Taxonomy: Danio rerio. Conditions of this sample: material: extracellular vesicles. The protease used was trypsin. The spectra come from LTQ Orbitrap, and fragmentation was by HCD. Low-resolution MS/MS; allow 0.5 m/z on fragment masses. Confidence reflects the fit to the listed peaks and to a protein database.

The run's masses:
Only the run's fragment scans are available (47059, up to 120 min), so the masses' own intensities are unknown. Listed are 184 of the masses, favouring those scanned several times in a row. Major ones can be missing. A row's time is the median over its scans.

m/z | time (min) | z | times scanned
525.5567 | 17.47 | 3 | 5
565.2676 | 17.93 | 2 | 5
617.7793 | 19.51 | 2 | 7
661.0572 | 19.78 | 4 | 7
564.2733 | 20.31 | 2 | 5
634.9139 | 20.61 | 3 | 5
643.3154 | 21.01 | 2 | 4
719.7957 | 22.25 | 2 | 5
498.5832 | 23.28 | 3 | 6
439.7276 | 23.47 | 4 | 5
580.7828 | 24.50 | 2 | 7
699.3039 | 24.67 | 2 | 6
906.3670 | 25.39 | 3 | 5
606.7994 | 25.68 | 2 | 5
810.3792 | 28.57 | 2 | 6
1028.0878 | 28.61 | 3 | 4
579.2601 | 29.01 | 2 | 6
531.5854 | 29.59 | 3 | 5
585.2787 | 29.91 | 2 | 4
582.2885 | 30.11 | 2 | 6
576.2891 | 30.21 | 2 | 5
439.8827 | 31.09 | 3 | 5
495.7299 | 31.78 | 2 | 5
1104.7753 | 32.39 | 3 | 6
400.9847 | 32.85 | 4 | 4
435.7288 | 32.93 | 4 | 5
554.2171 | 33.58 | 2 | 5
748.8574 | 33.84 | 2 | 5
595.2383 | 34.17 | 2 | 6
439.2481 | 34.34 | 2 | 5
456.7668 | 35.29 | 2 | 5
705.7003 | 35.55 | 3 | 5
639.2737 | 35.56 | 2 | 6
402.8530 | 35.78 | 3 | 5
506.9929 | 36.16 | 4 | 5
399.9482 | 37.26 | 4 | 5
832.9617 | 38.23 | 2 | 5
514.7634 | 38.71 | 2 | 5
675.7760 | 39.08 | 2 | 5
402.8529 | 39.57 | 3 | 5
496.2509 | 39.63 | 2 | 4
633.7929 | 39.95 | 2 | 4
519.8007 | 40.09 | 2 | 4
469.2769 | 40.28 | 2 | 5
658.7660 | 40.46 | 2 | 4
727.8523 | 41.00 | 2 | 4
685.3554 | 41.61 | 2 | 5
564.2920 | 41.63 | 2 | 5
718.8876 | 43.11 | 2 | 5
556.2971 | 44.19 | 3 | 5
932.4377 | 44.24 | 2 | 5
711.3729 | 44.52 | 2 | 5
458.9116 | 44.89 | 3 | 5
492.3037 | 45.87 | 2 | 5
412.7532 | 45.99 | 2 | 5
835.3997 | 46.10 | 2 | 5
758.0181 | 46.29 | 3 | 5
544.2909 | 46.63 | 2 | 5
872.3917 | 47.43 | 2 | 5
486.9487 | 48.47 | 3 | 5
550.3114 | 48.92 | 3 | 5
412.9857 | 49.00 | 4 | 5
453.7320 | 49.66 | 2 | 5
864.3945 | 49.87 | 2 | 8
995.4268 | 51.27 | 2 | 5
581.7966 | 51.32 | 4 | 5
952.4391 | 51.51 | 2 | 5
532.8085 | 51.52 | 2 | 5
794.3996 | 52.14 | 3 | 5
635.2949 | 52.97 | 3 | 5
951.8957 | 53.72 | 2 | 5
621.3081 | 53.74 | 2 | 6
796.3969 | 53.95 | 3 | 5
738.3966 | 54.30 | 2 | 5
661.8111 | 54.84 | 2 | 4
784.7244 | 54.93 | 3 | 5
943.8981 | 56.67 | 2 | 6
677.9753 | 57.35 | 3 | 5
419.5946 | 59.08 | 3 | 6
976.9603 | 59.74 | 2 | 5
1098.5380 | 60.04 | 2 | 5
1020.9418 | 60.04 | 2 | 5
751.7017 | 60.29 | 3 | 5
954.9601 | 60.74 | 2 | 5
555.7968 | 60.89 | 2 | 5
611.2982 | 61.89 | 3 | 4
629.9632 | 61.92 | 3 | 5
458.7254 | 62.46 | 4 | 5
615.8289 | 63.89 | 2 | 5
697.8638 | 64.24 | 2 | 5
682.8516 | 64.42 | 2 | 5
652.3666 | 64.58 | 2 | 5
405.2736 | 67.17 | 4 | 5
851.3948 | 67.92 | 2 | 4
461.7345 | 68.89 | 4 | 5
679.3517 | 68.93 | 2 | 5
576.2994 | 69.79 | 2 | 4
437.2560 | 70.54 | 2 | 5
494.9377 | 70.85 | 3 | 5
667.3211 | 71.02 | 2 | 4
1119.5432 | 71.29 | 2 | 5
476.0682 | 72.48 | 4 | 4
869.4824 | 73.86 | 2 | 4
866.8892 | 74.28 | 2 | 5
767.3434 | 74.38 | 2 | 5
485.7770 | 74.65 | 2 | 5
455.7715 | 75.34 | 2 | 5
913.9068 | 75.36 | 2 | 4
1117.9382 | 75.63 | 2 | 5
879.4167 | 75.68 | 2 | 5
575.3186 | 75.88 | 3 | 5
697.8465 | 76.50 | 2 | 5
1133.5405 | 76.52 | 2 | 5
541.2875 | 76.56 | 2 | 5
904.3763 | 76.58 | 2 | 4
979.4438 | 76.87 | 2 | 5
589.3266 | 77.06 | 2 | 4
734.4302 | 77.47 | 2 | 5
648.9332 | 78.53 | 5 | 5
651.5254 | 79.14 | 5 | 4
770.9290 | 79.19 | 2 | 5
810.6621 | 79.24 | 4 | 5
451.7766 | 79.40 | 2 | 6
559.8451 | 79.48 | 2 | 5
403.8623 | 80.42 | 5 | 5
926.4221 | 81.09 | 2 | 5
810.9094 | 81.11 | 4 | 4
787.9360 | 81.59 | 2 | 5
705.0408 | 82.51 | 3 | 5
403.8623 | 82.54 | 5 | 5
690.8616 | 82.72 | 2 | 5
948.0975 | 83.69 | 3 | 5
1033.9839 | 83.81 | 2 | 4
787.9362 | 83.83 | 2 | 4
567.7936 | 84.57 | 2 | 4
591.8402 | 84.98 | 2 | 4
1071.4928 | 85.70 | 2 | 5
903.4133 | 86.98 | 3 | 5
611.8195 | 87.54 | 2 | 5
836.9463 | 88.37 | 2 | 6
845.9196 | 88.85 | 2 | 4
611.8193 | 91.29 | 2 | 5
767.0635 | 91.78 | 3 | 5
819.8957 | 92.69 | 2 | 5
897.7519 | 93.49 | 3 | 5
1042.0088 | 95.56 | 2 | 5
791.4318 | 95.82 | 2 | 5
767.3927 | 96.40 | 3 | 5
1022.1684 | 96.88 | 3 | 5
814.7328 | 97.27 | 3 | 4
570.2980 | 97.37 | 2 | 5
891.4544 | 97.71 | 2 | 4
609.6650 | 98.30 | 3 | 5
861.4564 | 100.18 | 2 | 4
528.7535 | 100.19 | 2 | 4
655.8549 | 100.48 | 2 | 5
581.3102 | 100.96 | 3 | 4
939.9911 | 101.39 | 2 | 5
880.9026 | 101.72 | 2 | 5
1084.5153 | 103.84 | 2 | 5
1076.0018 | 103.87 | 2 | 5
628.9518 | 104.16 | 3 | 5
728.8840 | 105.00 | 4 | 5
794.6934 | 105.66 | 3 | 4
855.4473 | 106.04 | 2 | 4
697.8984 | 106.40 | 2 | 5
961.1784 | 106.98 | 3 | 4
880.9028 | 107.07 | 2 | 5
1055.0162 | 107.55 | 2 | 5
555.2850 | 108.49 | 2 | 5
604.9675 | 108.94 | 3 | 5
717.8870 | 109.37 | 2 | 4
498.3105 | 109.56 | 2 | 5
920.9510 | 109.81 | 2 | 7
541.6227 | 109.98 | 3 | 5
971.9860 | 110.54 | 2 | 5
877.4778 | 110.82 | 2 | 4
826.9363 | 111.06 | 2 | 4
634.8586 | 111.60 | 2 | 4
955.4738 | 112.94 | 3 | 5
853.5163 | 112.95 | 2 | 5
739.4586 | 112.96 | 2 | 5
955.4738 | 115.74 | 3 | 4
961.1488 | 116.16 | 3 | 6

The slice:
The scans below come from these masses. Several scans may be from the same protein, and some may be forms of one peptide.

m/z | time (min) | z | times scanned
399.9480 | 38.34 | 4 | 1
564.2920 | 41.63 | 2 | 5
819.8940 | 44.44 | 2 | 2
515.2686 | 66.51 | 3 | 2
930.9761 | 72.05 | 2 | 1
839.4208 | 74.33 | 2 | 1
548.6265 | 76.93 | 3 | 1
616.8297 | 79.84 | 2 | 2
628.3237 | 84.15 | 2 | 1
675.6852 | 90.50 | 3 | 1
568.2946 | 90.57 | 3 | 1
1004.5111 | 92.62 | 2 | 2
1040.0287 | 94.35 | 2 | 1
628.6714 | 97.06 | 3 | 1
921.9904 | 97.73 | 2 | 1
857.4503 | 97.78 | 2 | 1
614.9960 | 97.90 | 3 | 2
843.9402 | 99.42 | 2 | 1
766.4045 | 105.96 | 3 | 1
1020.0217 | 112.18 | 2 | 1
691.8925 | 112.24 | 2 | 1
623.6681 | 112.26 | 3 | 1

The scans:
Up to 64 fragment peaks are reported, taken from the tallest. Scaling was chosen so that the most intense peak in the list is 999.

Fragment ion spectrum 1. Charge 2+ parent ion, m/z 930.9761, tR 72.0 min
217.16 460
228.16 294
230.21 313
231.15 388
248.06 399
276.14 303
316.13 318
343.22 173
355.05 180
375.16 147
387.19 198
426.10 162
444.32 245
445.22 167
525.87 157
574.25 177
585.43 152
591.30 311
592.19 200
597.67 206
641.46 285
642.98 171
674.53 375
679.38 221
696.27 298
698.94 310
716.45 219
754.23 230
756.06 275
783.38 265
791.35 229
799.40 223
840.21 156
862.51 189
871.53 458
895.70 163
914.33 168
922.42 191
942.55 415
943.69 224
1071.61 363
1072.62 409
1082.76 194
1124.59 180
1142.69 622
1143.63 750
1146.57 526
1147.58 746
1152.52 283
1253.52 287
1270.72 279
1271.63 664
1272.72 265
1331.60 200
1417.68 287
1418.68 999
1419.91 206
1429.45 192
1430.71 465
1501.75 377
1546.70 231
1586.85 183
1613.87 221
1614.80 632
What each peak is: {"217.16": "b2", "231.15": "y2-NH3", "248.06": "y2", "316.13": "b3", "343.22": "y3-H2O", "426.10": "b4-H2O", "444.32": "b4", "574.25": "b5-NH3", "591.30": "b5", "871.53": "y8", "942.55": "y9", "943.69": "y9 M+1", "1071.61": "y10", "1124.59": "y11-H2O", "1142.69": "y11", "1146.57": "b10", "1270.72": "y12", "1417.68": "y13", "1613.87": "b15"}
First choice: TDVQFQAEARPSVALQT - firm
Protein: Vitellogenin 1 (vtg1, Q1LWN2)

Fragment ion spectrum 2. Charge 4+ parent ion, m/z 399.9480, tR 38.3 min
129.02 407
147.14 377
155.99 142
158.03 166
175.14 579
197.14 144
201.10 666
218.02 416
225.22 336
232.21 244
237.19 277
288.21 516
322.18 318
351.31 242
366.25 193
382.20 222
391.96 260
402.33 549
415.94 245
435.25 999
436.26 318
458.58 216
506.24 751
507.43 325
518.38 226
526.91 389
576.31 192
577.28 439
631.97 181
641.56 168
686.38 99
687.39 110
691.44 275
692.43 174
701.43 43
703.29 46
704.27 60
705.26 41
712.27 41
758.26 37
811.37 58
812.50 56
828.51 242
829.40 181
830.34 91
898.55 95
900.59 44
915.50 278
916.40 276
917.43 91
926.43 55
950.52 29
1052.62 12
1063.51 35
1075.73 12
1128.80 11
What each peak is: {"158.03": "y1-NH3", "175.14": "y1", "218.02": "b2", "288.21": "y2", "435.25": "y3", "436.26": "y3 M+1", "458.58": "y8 2+", "506.24": "y4", "507.43": "y4 M+1", "526.91": "y9 2+", "576.31": "y10 2+", "577.28": "y5", "631.97": "y11-H2O 2+", "691.44": "y6", "712.27": "b13 2+", "811.37": "y7-NH3", "828.51": "y7", "915.50": "y8", "1052.62": "y9", "1063.51": "a10"}
First choice: GC(cam)VEVHSHNAAFIR - firm
Protein: Vitellogenin 1 (vtg1, Q1LWN2)

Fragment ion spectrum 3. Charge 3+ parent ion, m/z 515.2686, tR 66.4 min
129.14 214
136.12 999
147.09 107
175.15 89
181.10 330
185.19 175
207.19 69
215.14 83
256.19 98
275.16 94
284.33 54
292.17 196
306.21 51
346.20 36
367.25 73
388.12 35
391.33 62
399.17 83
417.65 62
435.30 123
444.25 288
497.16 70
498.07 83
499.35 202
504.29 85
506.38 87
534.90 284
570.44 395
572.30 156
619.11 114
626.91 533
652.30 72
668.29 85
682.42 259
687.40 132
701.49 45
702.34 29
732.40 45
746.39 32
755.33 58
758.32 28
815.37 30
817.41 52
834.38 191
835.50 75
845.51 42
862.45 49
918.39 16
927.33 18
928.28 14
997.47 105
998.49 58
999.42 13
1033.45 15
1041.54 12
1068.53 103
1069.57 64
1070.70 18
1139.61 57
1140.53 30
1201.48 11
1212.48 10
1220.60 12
What each peak is: {"136.12": "Y immonium", "175.15": "y1", "275.16": "b2-NH3", "292.17": "b2", "388.12": "b3-NH3", "417.65": "y7 2+", "444.25": "y4", "499.35": "y8 2+", "534.90": "y9 2+", "570.44": "y10 2+", "572.30": "y5", "626.91": "y11 2+", "687.40": "y6", "817.41": "y7-NH3", "834.38": "y7", "835.50": "y7 M+1", "997.47": "y8", "998.49": "y8 M+1", "1068.53": "y9", "1069.57": "y9 M+1", "1139.61": "y10", "1140.53": "y10 M+1"}
First choice: YQLAAYFDKPTAR - firm
Protein: Vitellogenin 1 (vtg1, Q1LWN2)

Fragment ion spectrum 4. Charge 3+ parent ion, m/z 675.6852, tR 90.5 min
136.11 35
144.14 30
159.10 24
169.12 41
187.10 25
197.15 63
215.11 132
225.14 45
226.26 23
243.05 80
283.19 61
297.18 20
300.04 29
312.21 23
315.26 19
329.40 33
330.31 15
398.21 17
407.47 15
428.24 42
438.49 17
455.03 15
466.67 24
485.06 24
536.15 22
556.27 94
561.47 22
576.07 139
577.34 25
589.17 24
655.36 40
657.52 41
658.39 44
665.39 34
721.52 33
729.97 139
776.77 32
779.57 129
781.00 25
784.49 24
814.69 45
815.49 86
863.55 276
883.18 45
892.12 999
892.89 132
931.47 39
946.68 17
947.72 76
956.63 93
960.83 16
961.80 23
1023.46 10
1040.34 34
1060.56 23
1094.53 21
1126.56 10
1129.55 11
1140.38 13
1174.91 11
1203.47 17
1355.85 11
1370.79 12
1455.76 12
What each peak is: {"215.11": "a2", "225.14": "b2-H2O", "243.05": "b2", "300.04": "b3", "312.21": "y3-NH3", "428.24": "y4", "556.27": "y5", "576.07": "y15 3+", "655.36": "y6", "665.39": "y11 2+", "729.97": "y12 2+", "779.57": "y13 2+", "784.49": "y7", "863.55": "y15 2+", "892.12": "y16 2+", "931.47": "y8", "956.63": "y17 2+", "1060.56": "y9", "1094.53": "b10"}
First choice: (ac)-AEGPAVERLEFEVQVGPR - fair
Protein: Vitellogenin 1 (vtg1, Q1LWN2), if the peptide is right

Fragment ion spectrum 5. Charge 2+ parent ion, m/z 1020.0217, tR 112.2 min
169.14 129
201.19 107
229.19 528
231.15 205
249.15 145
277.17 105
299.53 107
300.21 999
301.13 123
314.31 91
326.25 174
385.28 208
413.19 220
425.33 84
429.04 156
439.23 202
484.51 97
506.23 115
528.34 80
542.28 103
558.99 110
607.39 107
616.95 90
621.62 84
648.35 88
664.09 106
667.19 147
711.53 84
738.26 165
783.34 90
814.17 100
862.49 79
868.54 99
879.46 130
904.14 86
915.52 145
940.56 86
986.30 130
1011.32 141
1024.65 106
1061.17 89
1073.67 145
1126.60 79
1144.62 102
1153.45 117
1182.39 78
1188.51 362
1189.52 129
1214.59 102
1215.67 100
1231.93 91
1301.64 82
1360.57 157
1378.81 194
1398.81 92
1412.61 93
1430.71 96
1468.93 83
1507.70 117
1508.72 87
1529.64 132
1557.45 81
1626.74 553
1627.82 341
What each peak is: {"201.19": "a2", "229.19": "b2", "231.15": "y2-H2O", "249.15": "y2", "300.21": "b3", "385.28": "a4", "413.19": "b4", "738.26": "b7", "814.17": "y15 2+", "1011.32": "precursor-H2O 2+", "1188.51": "y11", "1189.52": "y11 M+1", "1214.59": "b11", "1301.64": "y12", "1398.81": "b13", "1412.61": "y13-H2O", "1430.71": "y13", "1529.64": "y14", "1626.74": "y15", "1627.82": "y15 M+1"}
First choice: VEALPVELPEHIASASFET - firm
Protein: Vitellogenin 1 (vtg1, Q1LWN2)

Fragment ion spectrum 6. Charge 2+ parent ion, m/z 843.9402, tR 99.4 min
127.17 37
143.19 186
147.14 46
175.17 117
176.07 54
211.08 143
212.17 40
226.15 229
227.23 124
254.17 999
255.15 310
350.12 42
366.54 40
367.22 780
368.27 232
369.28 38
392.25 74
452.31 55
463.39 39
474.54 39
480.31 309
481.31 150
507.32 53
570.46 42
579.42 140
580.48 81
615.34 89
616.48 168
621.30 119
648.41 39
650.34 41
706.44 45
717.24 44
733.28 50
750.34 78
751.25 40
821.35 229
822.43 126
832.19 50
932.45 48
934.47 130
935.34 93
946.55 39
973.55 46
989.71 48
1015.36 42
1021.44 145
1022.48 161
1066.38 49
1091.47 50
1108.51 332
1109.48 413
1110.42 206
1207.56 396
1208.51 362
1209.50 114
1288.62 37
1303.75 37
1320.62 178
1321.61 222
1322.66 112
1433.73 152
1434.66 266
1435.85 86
What each peak is: {"147.14": "y1", "226.15": "a2", "254.17": "b2", "350.12": "b3-NH3", "367.22": "b3", "368.27": "b3 M+1", "392.25": "y3", "452.31": "a4", "463.39": "b4-NH3", "480.31": "b4", "507.32": "y4", "579.42": "b5", "621.30": "y5", "648.41": "b6-H2O", "733.28": "y6-NH3", "750.34": "y6", "751.25": "y6 M+1", "821.35": "y7", "822.43": "y7 M+1", "934.47": "y8", "935.34": "y8 M+1", "1021.44": "y9", "1091.47": "y10-NH3", "1108.51": "y10", "1207.56": "y11", "1208.51": "y11 M+1", "1303.75": "y12-NH3", "1320.62": "y12", "1433.73": "y13"}
First choice: (+26)-VQLIVSSIAENDNMK - fair
Protein: Vitellogenin 1 (vtg1, Q1LWN2), if the peptide is right

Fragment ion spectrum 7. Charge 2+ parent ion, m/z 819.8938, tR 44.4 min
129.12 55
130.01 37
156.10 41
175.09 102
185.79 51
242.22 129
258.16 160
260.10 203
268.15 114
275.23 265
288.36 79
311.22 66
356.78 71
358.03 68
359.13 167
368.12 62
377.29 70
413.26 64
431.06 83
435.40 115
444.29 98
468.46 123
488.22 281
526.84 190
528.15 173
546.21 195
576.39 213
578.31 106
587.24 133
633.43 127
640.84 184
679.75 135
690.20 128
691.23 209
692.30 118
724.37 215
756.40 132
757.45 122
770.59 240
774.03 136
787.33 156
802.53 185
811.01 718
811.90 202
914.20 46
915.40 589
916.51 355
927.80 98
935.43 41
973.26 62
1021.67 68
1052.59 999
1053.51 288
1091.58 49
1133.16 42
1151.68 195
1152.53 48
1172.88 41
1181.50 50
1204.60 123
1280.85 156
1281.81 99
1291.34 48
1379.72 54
Relative to scan 2, the neutral mass is about 42.01 Da heavier. Shared peaks include that scan's y1, y2, y3, y8, y9, y9 2+ and y10 2+. Moved by the same mass: scan 2's b2 to 260.10.
What each peak is: {"175.09": "y1", "242.22": "b2-H2O", "260.10": "b2", "288.36": "y2", "359.13": "b3", "435.40": "y3", "488.22": "b4", "526.84": "y9 2+", "576.39": "y10 2+", "587.24": "b5", "640.84": "y11 2+", "724.37": "b6", "770.59": "y13 2+", "811.01": "precursor-H2O 2+", "915.40": "y8", "916.51": "y8 M+1", "1052.59": "y9", "1053.51": "y9 M+1", "1151.68": "y10", "1152.53": "y10 M+1", "1204.60": "b11", "1379.72": "y12"}
First choice: (ac)-GC(cam)VEVHSHNAAFIR - good
Protein: Vitellogenin 1 (vtg1, Q1LWN2)

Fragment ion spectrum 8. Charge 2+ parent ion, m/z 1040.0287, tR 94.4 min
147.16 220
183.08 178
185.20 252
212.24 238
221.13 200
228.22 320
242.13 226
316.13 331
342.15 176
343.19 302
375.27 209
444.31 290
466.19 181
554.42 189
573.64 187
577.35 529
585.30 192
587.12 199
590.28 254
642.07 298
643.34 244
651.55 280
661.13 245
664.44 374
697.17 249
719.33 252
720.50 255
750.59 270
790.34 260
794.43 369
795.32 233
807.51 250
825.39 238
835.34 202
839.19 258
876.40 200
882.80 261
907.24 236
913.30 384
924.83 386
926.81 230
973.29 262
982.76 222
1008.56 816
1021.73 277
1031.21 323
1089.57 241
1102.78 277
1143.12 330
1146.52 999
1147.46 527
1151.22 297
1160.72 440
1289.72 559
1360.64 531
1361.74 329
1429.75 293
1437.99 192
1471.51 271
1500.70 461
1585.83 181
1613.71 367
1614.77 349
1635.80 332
Relative to scan 1, the neutral mass is about 218.11 Da heavier. Shared peaks include scan 1's b3, b4, b10 and b15. Shifted by that mass: scan 1's y2 to 466.19 (y4 here), y8 to 1089.57 (y10 here), y9 to 1160.72 (y11 here), y10 to 1289.72 (y12 here), y11 to 1360.64 (y13 here).
What each peak is: {"316.13": "b3", "444.31": "b4", "466.19": "y4", "719.33": "b6", "790.34": "b7", "807.51": "b15 2+", "882.80": "y16 2+", "973.29": "b9-NH3", "1031.21": "precursor-H2O 2+", "1089.57": "y10", "1146.52": "b10", "1147.46": "b10 M+1", "1160.72": "y11", "1289.72": "y12", "1360.64": "y13", "1361.74": "y13 M+1", "1429.75": "b13", "1500.70": "b14", "1585.83": "a15", "1613.71": "b15", "1614.77": "b15 M+1", "1635.80": "y15"}
First choice: TDVQFQAEARPSVALQTFA - firm
Protein: Vitellogenin 1 (vtg1, Q1LWN2)

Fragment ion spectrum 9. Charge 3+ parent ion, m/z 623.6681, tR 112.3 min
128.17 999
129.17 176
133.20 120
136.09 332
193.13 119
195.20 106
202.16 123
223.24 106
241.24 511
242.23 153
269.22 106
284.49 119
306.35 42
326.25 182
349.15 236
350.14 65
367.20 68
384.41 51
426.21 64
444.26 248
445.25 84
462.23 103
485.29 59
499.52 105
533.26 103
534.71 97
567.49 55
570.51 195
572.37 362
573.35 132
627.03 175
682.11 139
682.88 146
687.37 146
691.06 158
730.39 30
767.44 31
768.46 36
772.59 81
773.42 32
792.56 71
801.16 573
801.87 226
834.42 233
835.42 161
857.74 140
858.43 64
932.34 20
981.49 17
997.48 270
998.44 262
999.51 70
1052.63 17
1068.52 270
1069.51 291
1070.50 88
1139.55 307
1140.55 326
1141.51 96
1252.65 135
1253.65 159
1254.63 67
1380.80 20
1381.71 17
Against scan 3, this peptide measures about 325.20 Da heavier. Recurring here: scan 3's y7, y8, y8 2+, y9, y9 2+, y10, y10 2+ and y11 2+.
What each peak is: {"128.17": "a1", "136.09": "Y immonium", "241.24": "a2", "269.22": "b2", "326.25": "b3", "426.21": "y4-H2O", "444.26": "y4", "445.25": "y4 M+1", "499.52": "y8 2+", "534.71": "y9 2+", "570.51": "y10 2+", "572.37": "y5", "573.35": "y5 M+1", "627.03": "y11 2+", "687.37": "y6", "691.06": "y12 2+", "730.39": "b6", "772.59": "y13 2+", "801.16": "y14 2+", "834.42": "y7", "835.42": "y7 M+1", "857.74": "y15 2+", "997.48": "y8", "1068.52": "y9", "1139.55": "y10", "1252.65": "y11", "1380.80": "y12", "1381.71": "y12 M+1"}
First choice: (ac)-LLGYQLAAYFDKPTAR - good
Protein: Vitellogenin 1 (vtg1, Q1LWN2)

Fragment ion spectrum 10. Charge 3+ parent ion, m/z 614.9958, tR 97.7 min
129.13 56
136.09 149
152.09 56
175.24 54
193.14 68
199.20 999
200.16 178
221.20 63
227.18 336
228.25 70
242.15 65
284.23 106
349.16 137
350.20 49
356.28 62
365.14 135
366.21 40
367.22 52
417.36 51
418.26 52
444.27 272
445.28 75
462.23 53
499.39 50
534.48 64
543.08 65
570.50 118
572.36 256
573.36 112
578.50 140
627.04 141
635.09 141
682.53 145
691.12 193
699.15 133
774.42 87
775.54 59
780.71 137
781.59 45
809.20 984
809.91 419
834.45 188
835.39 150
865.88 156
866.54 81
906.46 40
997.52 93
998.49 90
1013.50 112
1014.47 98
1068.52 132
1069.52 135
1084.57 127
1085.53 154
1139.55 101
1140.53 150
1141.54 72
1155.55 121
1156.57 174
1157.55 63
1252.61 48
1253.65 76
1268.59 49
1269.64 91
What each peak is: none
First choice: unidentified

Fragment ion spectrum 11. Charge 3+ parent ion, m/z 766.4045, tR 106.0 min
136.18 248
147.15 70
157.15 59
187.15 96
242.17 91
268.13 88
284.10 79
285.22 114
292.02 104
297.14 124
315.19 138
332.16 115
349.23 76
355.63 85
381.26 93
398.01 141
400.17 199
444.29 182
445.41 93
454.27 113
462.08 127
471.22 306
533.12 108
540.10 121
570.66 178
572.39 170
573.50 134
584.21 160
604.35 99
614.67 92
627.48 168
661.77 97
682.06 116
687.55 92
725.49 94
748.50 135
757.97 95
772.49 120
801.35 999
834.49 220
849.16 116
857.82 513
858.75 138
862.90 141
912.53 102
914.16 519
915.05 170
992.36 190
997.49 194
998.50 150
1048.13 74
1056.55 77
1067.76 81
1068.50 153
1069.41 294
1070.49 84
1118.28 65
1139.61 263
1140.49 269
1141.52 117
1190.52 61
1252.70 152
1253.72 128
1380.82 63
Against scan 3, the neutral mass is about 753.41 Da heavier. Recurring here: scan 3's y4, y5, y6, y7, y8, y9 and y10.
What each peak is: {"136.18": "Y immonium", "157.15": "y1-H2O", "187.15": "b2", "297.14": "b3-H2O", "315.19": "b3", "349.23": "b6 2+", "444.29": "y4", "454.27": "b4-NH3", "471.22": "b4", "572.39": "y5", "584.21": "b5", "661.77": "y17 3+", "682.06": "y12-H2O 2+", "687.55": "y6", "772.49": "y13 2+", "801.35": "y14 2+", "834.49": "y7", "857.82": "y15 2+", "914.16": "y16 2+", "992.36": "y17 2+", "997.49": "y8", "998.50": "y8 M+1", "1056.55": "y18 2+", "1068.50": "y9", "1139.61": "y10", "1252.70": "y11", "1253.72": "y11 M+1", "1380.82": "y12"}
First choice: ADQK(fo)LLGYQLAAYFDKPTAR - good
Protein: Vitellogenin 1 (vtg1, Q1LWN2)

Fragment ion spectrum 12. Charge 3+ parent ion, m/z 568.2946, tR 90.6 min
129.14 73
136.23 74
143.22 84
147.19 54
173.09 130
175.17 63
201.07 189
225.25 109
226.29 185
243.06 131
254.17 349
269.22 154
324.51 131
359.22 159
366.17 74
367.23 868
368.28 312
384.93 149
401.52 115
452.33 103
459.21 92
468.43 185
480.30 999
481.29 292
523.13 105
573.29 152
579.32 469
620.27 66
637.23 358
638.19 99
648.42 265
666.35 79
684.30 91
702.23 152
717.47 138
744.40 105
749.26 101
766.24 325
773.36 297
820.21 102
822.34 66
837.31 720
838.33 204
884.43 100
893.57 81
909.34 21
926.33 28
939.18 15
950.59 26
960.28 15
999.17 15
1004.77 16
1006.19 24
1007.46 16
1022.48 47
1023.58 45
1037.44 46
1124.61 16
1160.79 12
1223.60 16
What each peak is: {"129.14": "y1-H2O", "147.19": "y1", "254.17": "b2", "367.23": "b3", "368.28": "b3 M+1", "452.33": "a4", "480.30": "b4", "481.29": "b4 M+1", "523.13": "y4", "579.32": "b5", "620.27": "y5-NH3", "637.23": "y5", "638.19": "y5 M+1", "648.42": "b6-H2O or b12 2+", "666.35": "b6", "749.26": "y6-NH3", "766.24": "y6", "837.31": "y7", "838.33": "y7 M+1", "950.59": "y8", "1037.44": "y9", "1223.60": "y11"}
First choice: (+26)-VQLIVSSIAENDNM(ox)K - good
Protein: Vitellogenin 1 (vtg1, Q1LWN2)

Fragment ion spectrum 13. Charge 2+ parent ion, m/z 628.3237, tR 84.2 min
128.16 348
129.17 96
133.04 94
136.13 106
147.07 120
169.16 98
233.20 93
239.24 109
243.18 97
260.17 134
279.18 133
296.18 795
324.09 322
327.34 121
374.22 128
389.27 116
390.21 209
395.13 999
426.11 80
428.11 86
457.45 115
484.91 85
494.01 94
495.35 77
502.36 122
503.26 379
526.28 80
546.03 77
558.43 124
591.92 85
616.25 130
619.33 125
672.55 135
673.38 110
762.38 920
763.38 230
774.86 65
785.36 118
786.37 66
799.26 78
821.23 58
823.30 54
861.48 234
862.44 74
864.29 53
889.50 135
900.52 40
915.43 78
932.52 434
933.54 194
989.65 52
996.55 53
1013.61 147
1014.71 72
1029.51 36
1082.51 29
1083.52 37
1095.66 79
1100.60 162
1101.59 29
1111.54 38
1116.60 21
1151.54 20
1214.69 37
What each peak is: {"133.04": "a1", "136.13": "Y immonium", "147.07": "y1", "243.18": "y2-NH3", "260.17": "y2", "296.18": "a2", "324.09": "b2", "389.27": "y3", "395.13": "b3", "502.36": "y4", "619.33": "precursor-H2O 2+", "762.38": "y6", "763.38": "y6 M+1", "861.48": "y7", "862.44": "y7 M+1", "915.43": "y8-NH3", "932.52": "y8", "933.54": "y8 M+1", "996.55": "b8", "1095.66": "y9"}
First choice: C(cam)YAVPYIEIK - firm
Protein: Vitellogenin 1 (vtg1, Q1LWN2)

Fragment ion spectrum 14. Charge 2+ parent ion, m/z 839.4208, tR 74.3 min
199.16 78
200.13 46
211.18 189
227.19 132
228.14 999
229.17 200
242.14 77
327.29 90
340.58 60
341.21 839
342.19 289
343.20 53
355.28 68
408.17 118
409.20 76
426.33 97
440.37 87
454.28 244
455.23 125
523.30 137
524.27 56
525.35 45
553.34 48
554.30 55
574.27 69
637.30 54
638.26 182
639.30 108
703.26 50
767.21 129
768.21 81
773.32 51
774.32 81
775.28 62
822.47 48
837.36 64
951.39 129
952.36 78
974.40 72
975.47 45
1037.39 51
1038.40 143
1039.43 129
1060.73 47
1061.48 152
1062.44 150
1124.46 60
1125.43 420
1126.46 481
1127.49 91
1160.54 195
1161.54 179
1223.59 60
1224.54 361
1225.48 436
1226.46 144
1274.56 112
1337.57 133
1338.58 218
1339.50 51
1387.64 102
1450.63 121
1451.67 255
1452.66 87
What each peak is: {"211.18": "b2-NH3", "228.14": "b2", "341.21": "b3", "408.17": "y3", "426.33": "a4", "454.28": "b4", "523.30": "y4", "524.27": "y4 M+1", "553.34": "b5", "554.30": "y10-H2O 2+", "638.26": "y5", "767.21": "y6", "768.21": "y6 M+1", "822.47": "b8-H2O", "951.39": "y8", "952.36": "y8 M+1", "1038.40": "y9", "1125.43": "y10", "1224.54": "y11", "1337.57": "y12", "1450.63": "y13"}
First choice: VQLIVSSIAEN(deam)DNM(ox)K - fair or VQLIVSSIAENDN(deam)M(ox)K - speculative
The site of the modification is ambiguous.
Protein: Vitellogenin 1 (vtg1, Q1LWN2)

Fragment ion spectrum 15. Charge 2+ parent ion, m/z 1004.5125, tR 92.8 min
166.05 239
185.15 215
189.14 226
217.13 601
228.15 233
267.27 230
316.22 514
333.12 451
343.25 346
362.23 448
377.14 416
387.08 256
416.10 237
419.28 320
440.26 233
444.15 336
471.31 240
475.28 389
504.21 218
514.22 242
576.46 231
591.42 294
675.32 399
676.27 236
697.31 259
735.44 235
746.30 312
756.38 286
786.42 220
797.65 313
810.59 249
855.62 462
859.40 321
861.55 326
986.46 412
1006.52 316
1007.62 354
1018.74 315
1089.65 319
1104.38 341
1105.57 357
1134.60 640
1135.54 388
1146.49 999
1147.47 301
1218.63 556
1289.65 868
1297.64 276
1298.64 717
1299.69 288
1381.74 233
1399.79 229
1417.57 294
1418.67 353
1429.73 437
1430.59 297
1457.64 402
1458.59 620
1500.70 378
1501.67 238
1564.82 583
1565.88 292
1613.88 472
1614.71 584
Against scan 8, this peptide measures about 71.03 Da lighter. Recurring here: that scan's b3, b4, b10, b13, b14 and b15. Shifted by that mass: scan 8's y10 to 1018.74 (y9 here), y11 to 1089.65 (y10 here), y12 to 1218.63 (y11 here), y13 to 1289.65 (y12 here), y15 to 1564.82 (y14 here).
What each peak is: {"166.05": "y1", "189.14": "a2", "217.13": "b2", "267.27": "y2", "316.22": "b3", "416.10": "a4", "444.15": "b4", "591.42": "b5", "1018.74": "y9", "1089.65": "y10", "1146.49": "b10", "1147.47": "b10 M+1", "1218.63": "y11", "1289.65": "y12", "1399.79": "y13-H2O", "1417.57": "y13", "1429.73": "b13", "1430.59": "b13 M+1", "1500.70": "b14", "1501.67": "b14 M+1", "1564.82": "y14", "1565.88": "y14 M+1", "1613.88": "b15", "1614.71": "b15 M+1"}
First choice: TDVQFQAEARPSVALQTF - firm
Protein: Vitellogenin 1 (vtg1, Q1LWN2)

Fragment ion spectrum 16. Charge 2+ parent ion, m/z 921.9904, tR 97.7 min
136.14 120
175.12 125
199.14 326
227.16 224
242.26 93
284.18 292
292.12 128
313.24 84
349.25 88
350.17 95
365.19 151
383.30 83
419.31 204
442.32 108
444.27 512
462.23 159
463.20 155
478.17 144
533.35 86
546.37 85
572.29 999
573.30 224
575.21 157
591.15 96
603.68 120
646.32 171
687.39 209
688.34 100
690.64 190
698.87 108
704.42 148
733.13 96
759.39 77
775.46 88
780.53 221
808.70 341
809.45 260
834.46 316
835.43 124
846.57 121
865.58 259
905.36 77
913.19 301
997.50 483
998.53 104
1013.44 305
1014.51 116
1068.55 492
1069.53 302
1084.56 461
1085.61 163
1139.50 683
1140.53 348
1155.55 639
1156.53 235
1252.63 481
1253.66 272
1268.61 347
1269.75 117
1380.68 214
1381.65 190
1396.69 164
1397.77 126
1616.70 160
What each peak is: none
First choice: no peptide assigned

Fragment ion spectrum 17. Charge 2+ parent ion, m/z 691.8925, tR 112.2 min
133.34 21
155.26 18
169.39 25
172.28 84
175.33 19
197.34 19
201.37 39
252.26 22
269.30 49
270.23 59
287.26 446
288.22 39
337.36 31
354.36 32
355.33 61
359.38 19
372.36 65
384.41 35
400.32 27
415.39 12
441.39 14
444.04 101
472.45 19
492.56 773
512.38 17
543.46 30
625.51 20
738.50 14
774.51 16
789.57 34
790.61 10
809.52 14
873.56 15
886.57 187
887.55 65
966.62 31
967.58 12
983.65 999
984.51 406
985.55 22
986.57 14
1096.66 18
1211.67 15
What each peak is: {"172.28": "b2", "269.30": "b3-H2O", "270.23": "b3-NH3", "287.26": "b3", "359.38": "y3", "372.36": "a4", "400.32": "b4", "444.04": "y8 2+", "472.45": "y4", "492.56": "y9 2+", "543.46": "y5", "789.57": "y7", "790.61": "y7 M+1", "886.57": "y8", "887.55": "y8 M+1", "966.62": "y9-NH3", "967.58": "y9-NH3 M+1", "983.65": "y9", "984.51": "y9 M+1"}
First choice: GNDIPPVFAIIAR - tentative or GNDLPPVFAIIAR - tentative
These differ only by I and L, which have the same mass.
Protein: Vitellogenin 1 (vtg1, Q1LWN2)

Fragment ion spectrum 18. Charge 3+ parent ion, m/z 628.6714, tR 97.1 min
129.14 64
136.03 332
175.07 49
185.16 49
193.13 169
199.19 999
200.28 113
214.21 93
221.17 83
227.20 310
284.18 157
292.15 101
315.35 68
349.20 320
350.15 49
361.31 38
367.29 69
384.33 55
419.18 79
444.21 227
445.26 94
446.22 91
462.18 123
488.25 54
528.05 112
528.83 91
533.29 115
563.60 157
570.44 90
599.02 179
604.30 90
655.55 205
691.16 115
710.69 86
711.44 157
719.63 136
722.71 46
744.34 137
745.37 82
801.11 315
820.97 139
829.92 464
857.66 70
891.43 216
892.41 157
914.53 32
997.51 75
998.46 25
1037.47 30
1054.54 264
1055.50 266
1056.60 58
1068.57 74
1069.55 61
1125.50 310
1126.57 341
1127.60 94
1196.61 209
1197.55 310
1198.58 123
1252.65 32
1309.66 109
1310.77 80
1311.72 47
What each peak is: {"136.03": "Y immonium", "175.07": "y1", "199.19": "a2", "227.20": "b2", "284.18": "b3", "315.35": "y5 2+", "419.18": "a4", "444.21": "y4", "445.26": "y4 M+1", "488.25": "b9-H2O 2+", "528.05": "y8 2+", "563.60": "y9 2+", "599.02": "y10 2+", "655.55": "y11 2+", "719.63": "y12 2+", "744.34": "y6", "745.37": "y6 M+1", "801.11": "y13 2+", "891.43": "y7", "892.41": "y7 M+1", "1037.47": "y8-NH3", "1054.54": "y8", "1125.50": "y9", "1196.61": "y10", "1309.66": "y11", "1310.77": "y11 M+1"}
First choice: LLGYQLAAYFDK(cam)PTAR - fair or LLGYQLAAYFD(cam)KPTAR - speculative
The site of the modification is ambiguous.
Protein: Vitellogenin 1 (vtg1, Q1LWN2)

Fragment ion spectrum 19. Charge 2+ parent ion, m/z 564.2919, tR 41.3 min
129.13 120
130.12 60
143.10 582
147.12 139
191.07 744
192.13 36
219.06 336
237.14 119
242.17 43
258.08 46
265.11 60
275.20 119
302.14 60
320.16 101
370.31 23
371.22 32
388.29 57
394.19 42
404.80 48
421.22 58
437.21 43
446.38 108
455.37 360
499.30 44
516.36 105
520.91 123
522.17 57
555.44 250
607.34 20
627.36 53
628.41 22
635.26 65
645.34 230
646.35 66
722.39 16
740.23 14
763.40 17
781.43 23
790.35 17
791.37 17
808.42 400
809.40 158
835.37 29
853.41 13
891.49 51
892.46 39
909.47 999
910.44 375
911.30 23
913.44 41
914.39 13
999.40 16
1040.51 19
What each peak is: {"129.13": "y1-H2O", "147.12": "y1", "191.07": "a2", "219.06": "b2", "258.08": "y2-NH3", "275.20": "y2", "302.14": "b3-H2O", "320.16": "b3", "370.31": "y3-H2O", "371.22": "y3-NH3", "388.29": "y3", "404.80": "y6 2+", "446.38": "y7-H2O 2+", "455.37": "y7 2+", "499.30": "y4-NH3", "516.36": "y4", "520.91": "y8 2+", "555.44": "precursor-H2O 2+", "627.36": "y5-H2O", "645.34": "y5", "646.35": "y5 M+1", "740.23": "b6", "808.42": "y6", "809.40": "y6 M+1", "835.37": "b7-H2O", "853.41": "b7", "891.49": "y7-H2O", "909.47": "y7", "910.44": "y7 M+1"}
First choice: SMTYEQLKK - firm
Protein: Vitellogenin 1 (vtg1, Q1LWN2)

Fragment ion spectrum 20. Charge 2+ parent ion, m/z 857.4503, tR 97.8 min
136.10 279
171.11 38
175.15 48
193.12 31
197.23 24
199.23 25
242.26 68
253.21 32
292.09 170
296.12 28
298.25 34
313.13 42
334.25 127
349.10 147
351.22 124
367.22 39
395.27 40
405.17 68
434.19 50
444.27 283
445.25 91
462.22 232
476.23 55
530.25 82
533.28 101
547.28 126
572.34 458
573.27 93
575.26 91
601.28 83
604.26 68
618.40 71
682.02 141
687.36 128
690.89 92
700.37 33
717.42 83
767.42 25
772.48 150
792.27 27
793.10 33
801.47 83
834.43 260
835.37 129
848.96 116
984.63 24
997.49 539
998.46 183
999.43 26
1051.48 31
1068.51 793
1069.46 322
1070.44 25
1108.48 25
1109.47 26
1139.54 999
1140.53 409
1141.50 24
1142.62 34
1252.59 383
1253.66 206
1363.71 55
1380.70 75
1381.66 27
Compared with scan 3, the neutral mass is about 170.10 Da heavier. Shared peaks include scan 3's y1, y4, y5, y6, y7, y8, y9 and y10. Shifted by that mass: scan 3's b2 to 462.22 (b4 here).
What each peak is: {"136.10": "Y immonium", "171.11": "b2", "175.15": "y1", "334.25": "b3", "434.19": "a4", "444.27": "y4", "462.22": "b4", "547.28": "a5", "572.34": "y5", "573.27": "y5 M+1", "575.26": "b5", "618.40": "a6", "682.02": "y12-H2O 2+", "687.36": "y6", "690.89": "y12 2+", "700.37": "b7-NH3", "717.42": "b7", "772.48": "y13 2+", "834.43": "y7", "835.37": "y7 M+1", "997.49": "y8", "998.46": "y8 M+1", "1051.48": "y9-NH3", "1068.51": "y9", "1069.46": "y9 M+1", "1139.54": "y10", "1140.53": "y10 M+1", "1142.62": "b10", "1252.59": "y11", "1253.66": "y11 M+1", "1363.71": "y12-NH3", "1380.70": "y12", "1381.66": "y12 M+1"}
First choice: LGYQLAAYFDKPTAR - firm
Protein: Vitellogenin 1 (vtg1, Q1LWN2)

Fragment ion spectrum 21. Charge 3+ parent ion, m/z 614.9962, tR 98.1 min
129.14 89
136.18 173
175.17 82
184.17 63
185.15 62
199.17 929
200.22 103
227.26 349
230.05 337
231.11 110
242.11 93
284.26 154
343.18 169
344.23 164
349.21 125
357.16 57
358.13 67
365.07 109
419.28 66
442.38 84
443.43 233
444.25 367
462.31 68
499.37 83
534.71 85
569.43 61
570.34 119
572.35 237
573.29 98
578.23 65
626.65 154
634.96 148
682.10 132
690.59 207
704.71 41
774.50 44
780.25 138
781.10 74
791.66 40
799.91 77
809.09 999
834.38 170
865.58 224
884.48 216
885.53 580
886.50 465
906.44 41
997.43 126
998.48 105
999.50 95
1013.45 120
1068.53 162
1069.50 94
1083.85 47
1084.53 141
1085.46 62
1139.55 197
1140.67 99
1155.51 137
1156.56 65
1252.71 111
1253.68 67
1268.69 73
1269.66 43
What each peak is: none
First choice: unassigned

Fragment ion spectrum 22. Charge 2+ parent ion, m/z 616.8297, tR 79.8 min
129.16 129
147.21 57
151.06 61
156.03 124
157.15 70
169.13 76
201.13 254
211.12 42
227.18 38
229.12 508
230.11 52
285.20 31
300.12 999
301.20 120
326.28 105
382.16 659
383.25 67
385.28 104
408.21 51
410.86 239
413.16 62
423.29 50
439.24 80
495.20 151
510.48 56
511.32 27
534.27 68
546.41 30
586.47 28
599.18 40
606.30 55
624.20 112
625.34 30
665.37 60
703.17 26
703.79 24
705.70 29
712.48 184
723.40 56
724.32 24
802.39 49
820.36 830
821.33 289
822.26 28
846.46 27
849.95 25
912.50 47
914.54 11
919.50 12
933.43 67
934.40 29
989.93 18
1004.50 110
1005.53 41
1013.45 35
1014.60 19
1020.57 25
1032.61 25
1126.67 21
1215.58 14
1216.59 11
Against scan 5, the neutral mass is about 806.38 Da lighter. Recurring here: scan 5's b2, b3 and b4. Moved by the same mass: scan 5's y11 to 382.16 (y3 here), y12 to 495.20 (y4 here), y13 to 624.20 (y5 here), y14 to 723.40 (y6 here), y15 to 820.36 (y7 here).
What each peak is: {"156.03": "y1", "201.13": "a2", "211.12": "b2-H2O", "229.12": "b2", "285.20": "y2", "300.12": "b3", "382.16": "y3", "383.25": "y3 M+1", "385.28": "a4", "410.86": "y7 2+", "413.16": "b4", "495.20": "y4", "606.30": "y5-H2O", "624.20": "y5", "625.34": "y5 M+1", "723.40": "y6", "724.32": "y6 M+1", "802.39": "y7-H2O", "820.36": "y7", "821.33": "y7 M+1", "933.43": "y8", "934.40": "y8 M+1", "1004.50": "y9", "1005.53": "y9 M+1"}
First choice: VEALPVELPEH - firm
Protein: Vitellogenin 1 (vtg1, Q1LWN2)

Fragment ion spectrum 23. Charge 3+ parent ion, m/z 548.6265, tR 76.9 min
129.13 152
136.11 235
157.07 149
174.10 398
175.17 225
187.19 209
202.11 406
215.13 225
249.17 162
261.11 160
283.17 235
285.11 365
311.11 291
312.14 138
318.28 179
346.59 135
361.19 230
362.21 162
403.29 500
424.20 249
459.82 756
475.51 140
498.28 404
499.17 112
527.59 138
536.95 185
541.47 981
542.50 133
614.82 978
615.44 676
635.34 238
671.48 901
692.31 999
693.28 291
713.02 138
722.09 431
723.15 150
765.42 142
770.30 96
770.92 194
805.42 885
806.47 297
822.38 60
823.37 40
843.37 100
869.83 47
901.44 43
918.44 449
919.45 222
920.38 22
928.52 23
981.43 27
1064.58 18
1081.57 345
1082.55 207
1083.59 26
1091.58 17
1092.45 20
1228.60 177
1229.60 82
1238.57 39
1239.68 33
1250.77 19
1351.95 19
What each peak is: {"136.11": "Y immonium", "157.07": "y1-H2O", "174.10": "a2", "202.11": "b2", "285.11": "b3-H2O", "318.28": "y5 2+", "346.59": "y6 2+", "361.19": "y3", "403.29": "y7 2+", "459.82": "y8 2+", "498.28": "y4", "499.17": "y4 M+1", "541.47": "y9 2+", "614.82": "y10 2+", "635.34": "y5", "671.48": "y11 2+", "692.31": "y6", "693.28": "y6 M+1", "713.02": "y12-H2O 2+", "722.09": "y12 2+", "765.42": "y13 2+", "805.42": "y7", "806.47": "y7 M+1", "822.38": "b7-NH3", "823.37": "b7-NH3 M+1", "901.44": "y8-NH3", "918.44": "y8", "919.45": "y8 M+1", "1081.57": "y9", "1082.55": "y9 M+1", "1228.60": "y10", "1229.60": "y10 M+1"}
First choice: NSTLFYIIGHHSVR - firm
Protein: Vitellogenin 1 (vtg1, Q1LWN2)

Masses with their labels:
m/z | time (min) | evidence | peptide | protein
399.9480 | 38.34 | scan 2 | GC(cam)VEVHSHNAAFIR | vtg1
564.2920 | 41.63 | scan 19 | SMTYEQLKK | vtg1
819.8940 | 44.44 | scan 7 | (ac)-GC(cam)VEVHSHNAAFIR | vtg1
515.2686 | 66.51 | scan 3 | YQLAAYFDKPTAR | vtg1
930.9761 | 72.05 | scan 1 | TDVQFQAEARPSVALQT | vtg1
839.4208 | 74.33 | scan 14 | VQLIVSSIAEN(deam)DNM(ox)K (site uncertain) | vtg1
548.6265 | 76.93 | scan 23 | NSTLFYIIGHHSVR | vtg1
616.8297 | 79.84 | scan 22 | VEALPVELPEH | vtg1
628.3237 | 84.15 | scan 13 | C(cam)YAVPYIEIK | vtg1
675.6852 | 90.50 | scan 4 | (ac)-AEGPAVERLEFEVQVGPR (uncertain) | vtg1, if the peptide is right
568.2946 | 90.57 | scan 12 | (+26)-VQLIVSSIAENDNM(ox)K | vtg1
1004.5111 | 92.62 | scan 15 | TDVQFQAEARPSVALQTF | vtg1
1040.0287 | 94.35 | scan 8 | TDVQFQAEARPSVALQTFA | vtg1
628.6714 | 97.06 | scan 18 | LLGYQLAAYFDK(cam)PTAR (site uncertain) | vtg1
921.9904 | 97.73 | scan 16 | unlabelled | -
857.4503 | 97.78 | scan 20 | LGYQLAAYFDKPTAR | vtg1
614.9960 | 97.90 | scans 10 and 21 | unlabelled | -
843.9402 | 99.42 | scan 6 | (+26)-VQLIVSSIAENDNMK (uncertain) | vtg1, if the peptide is right
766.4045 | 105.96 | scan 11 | ADQK(fo)LLGYQLAAYFDKPTAR | vtg1
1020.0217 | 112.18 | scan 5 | VEALPVELPEHIASASFET | vtg1
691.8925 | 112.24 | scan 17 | GNDIPPVFAIIAR (I or L uncertain) | vtg1
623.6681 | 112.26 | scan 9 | (ac)-LLGYQLAAYFDKPTAR | vtg1

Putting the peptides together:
- Scans 1, 2, 3, 5, 7, 8, 9, 11, 12, 13, 14, 15, 17, 18, 19, 20, 22 and 23: 15 peptides of Vitellogenin 1 (vtg1, Q1LWN2). These scans cover residues 830-857, 897-915, 971-1008, 1163-1175 and 1179-1213 of its 1362 residues. Scans 4 and 6 may belong here too.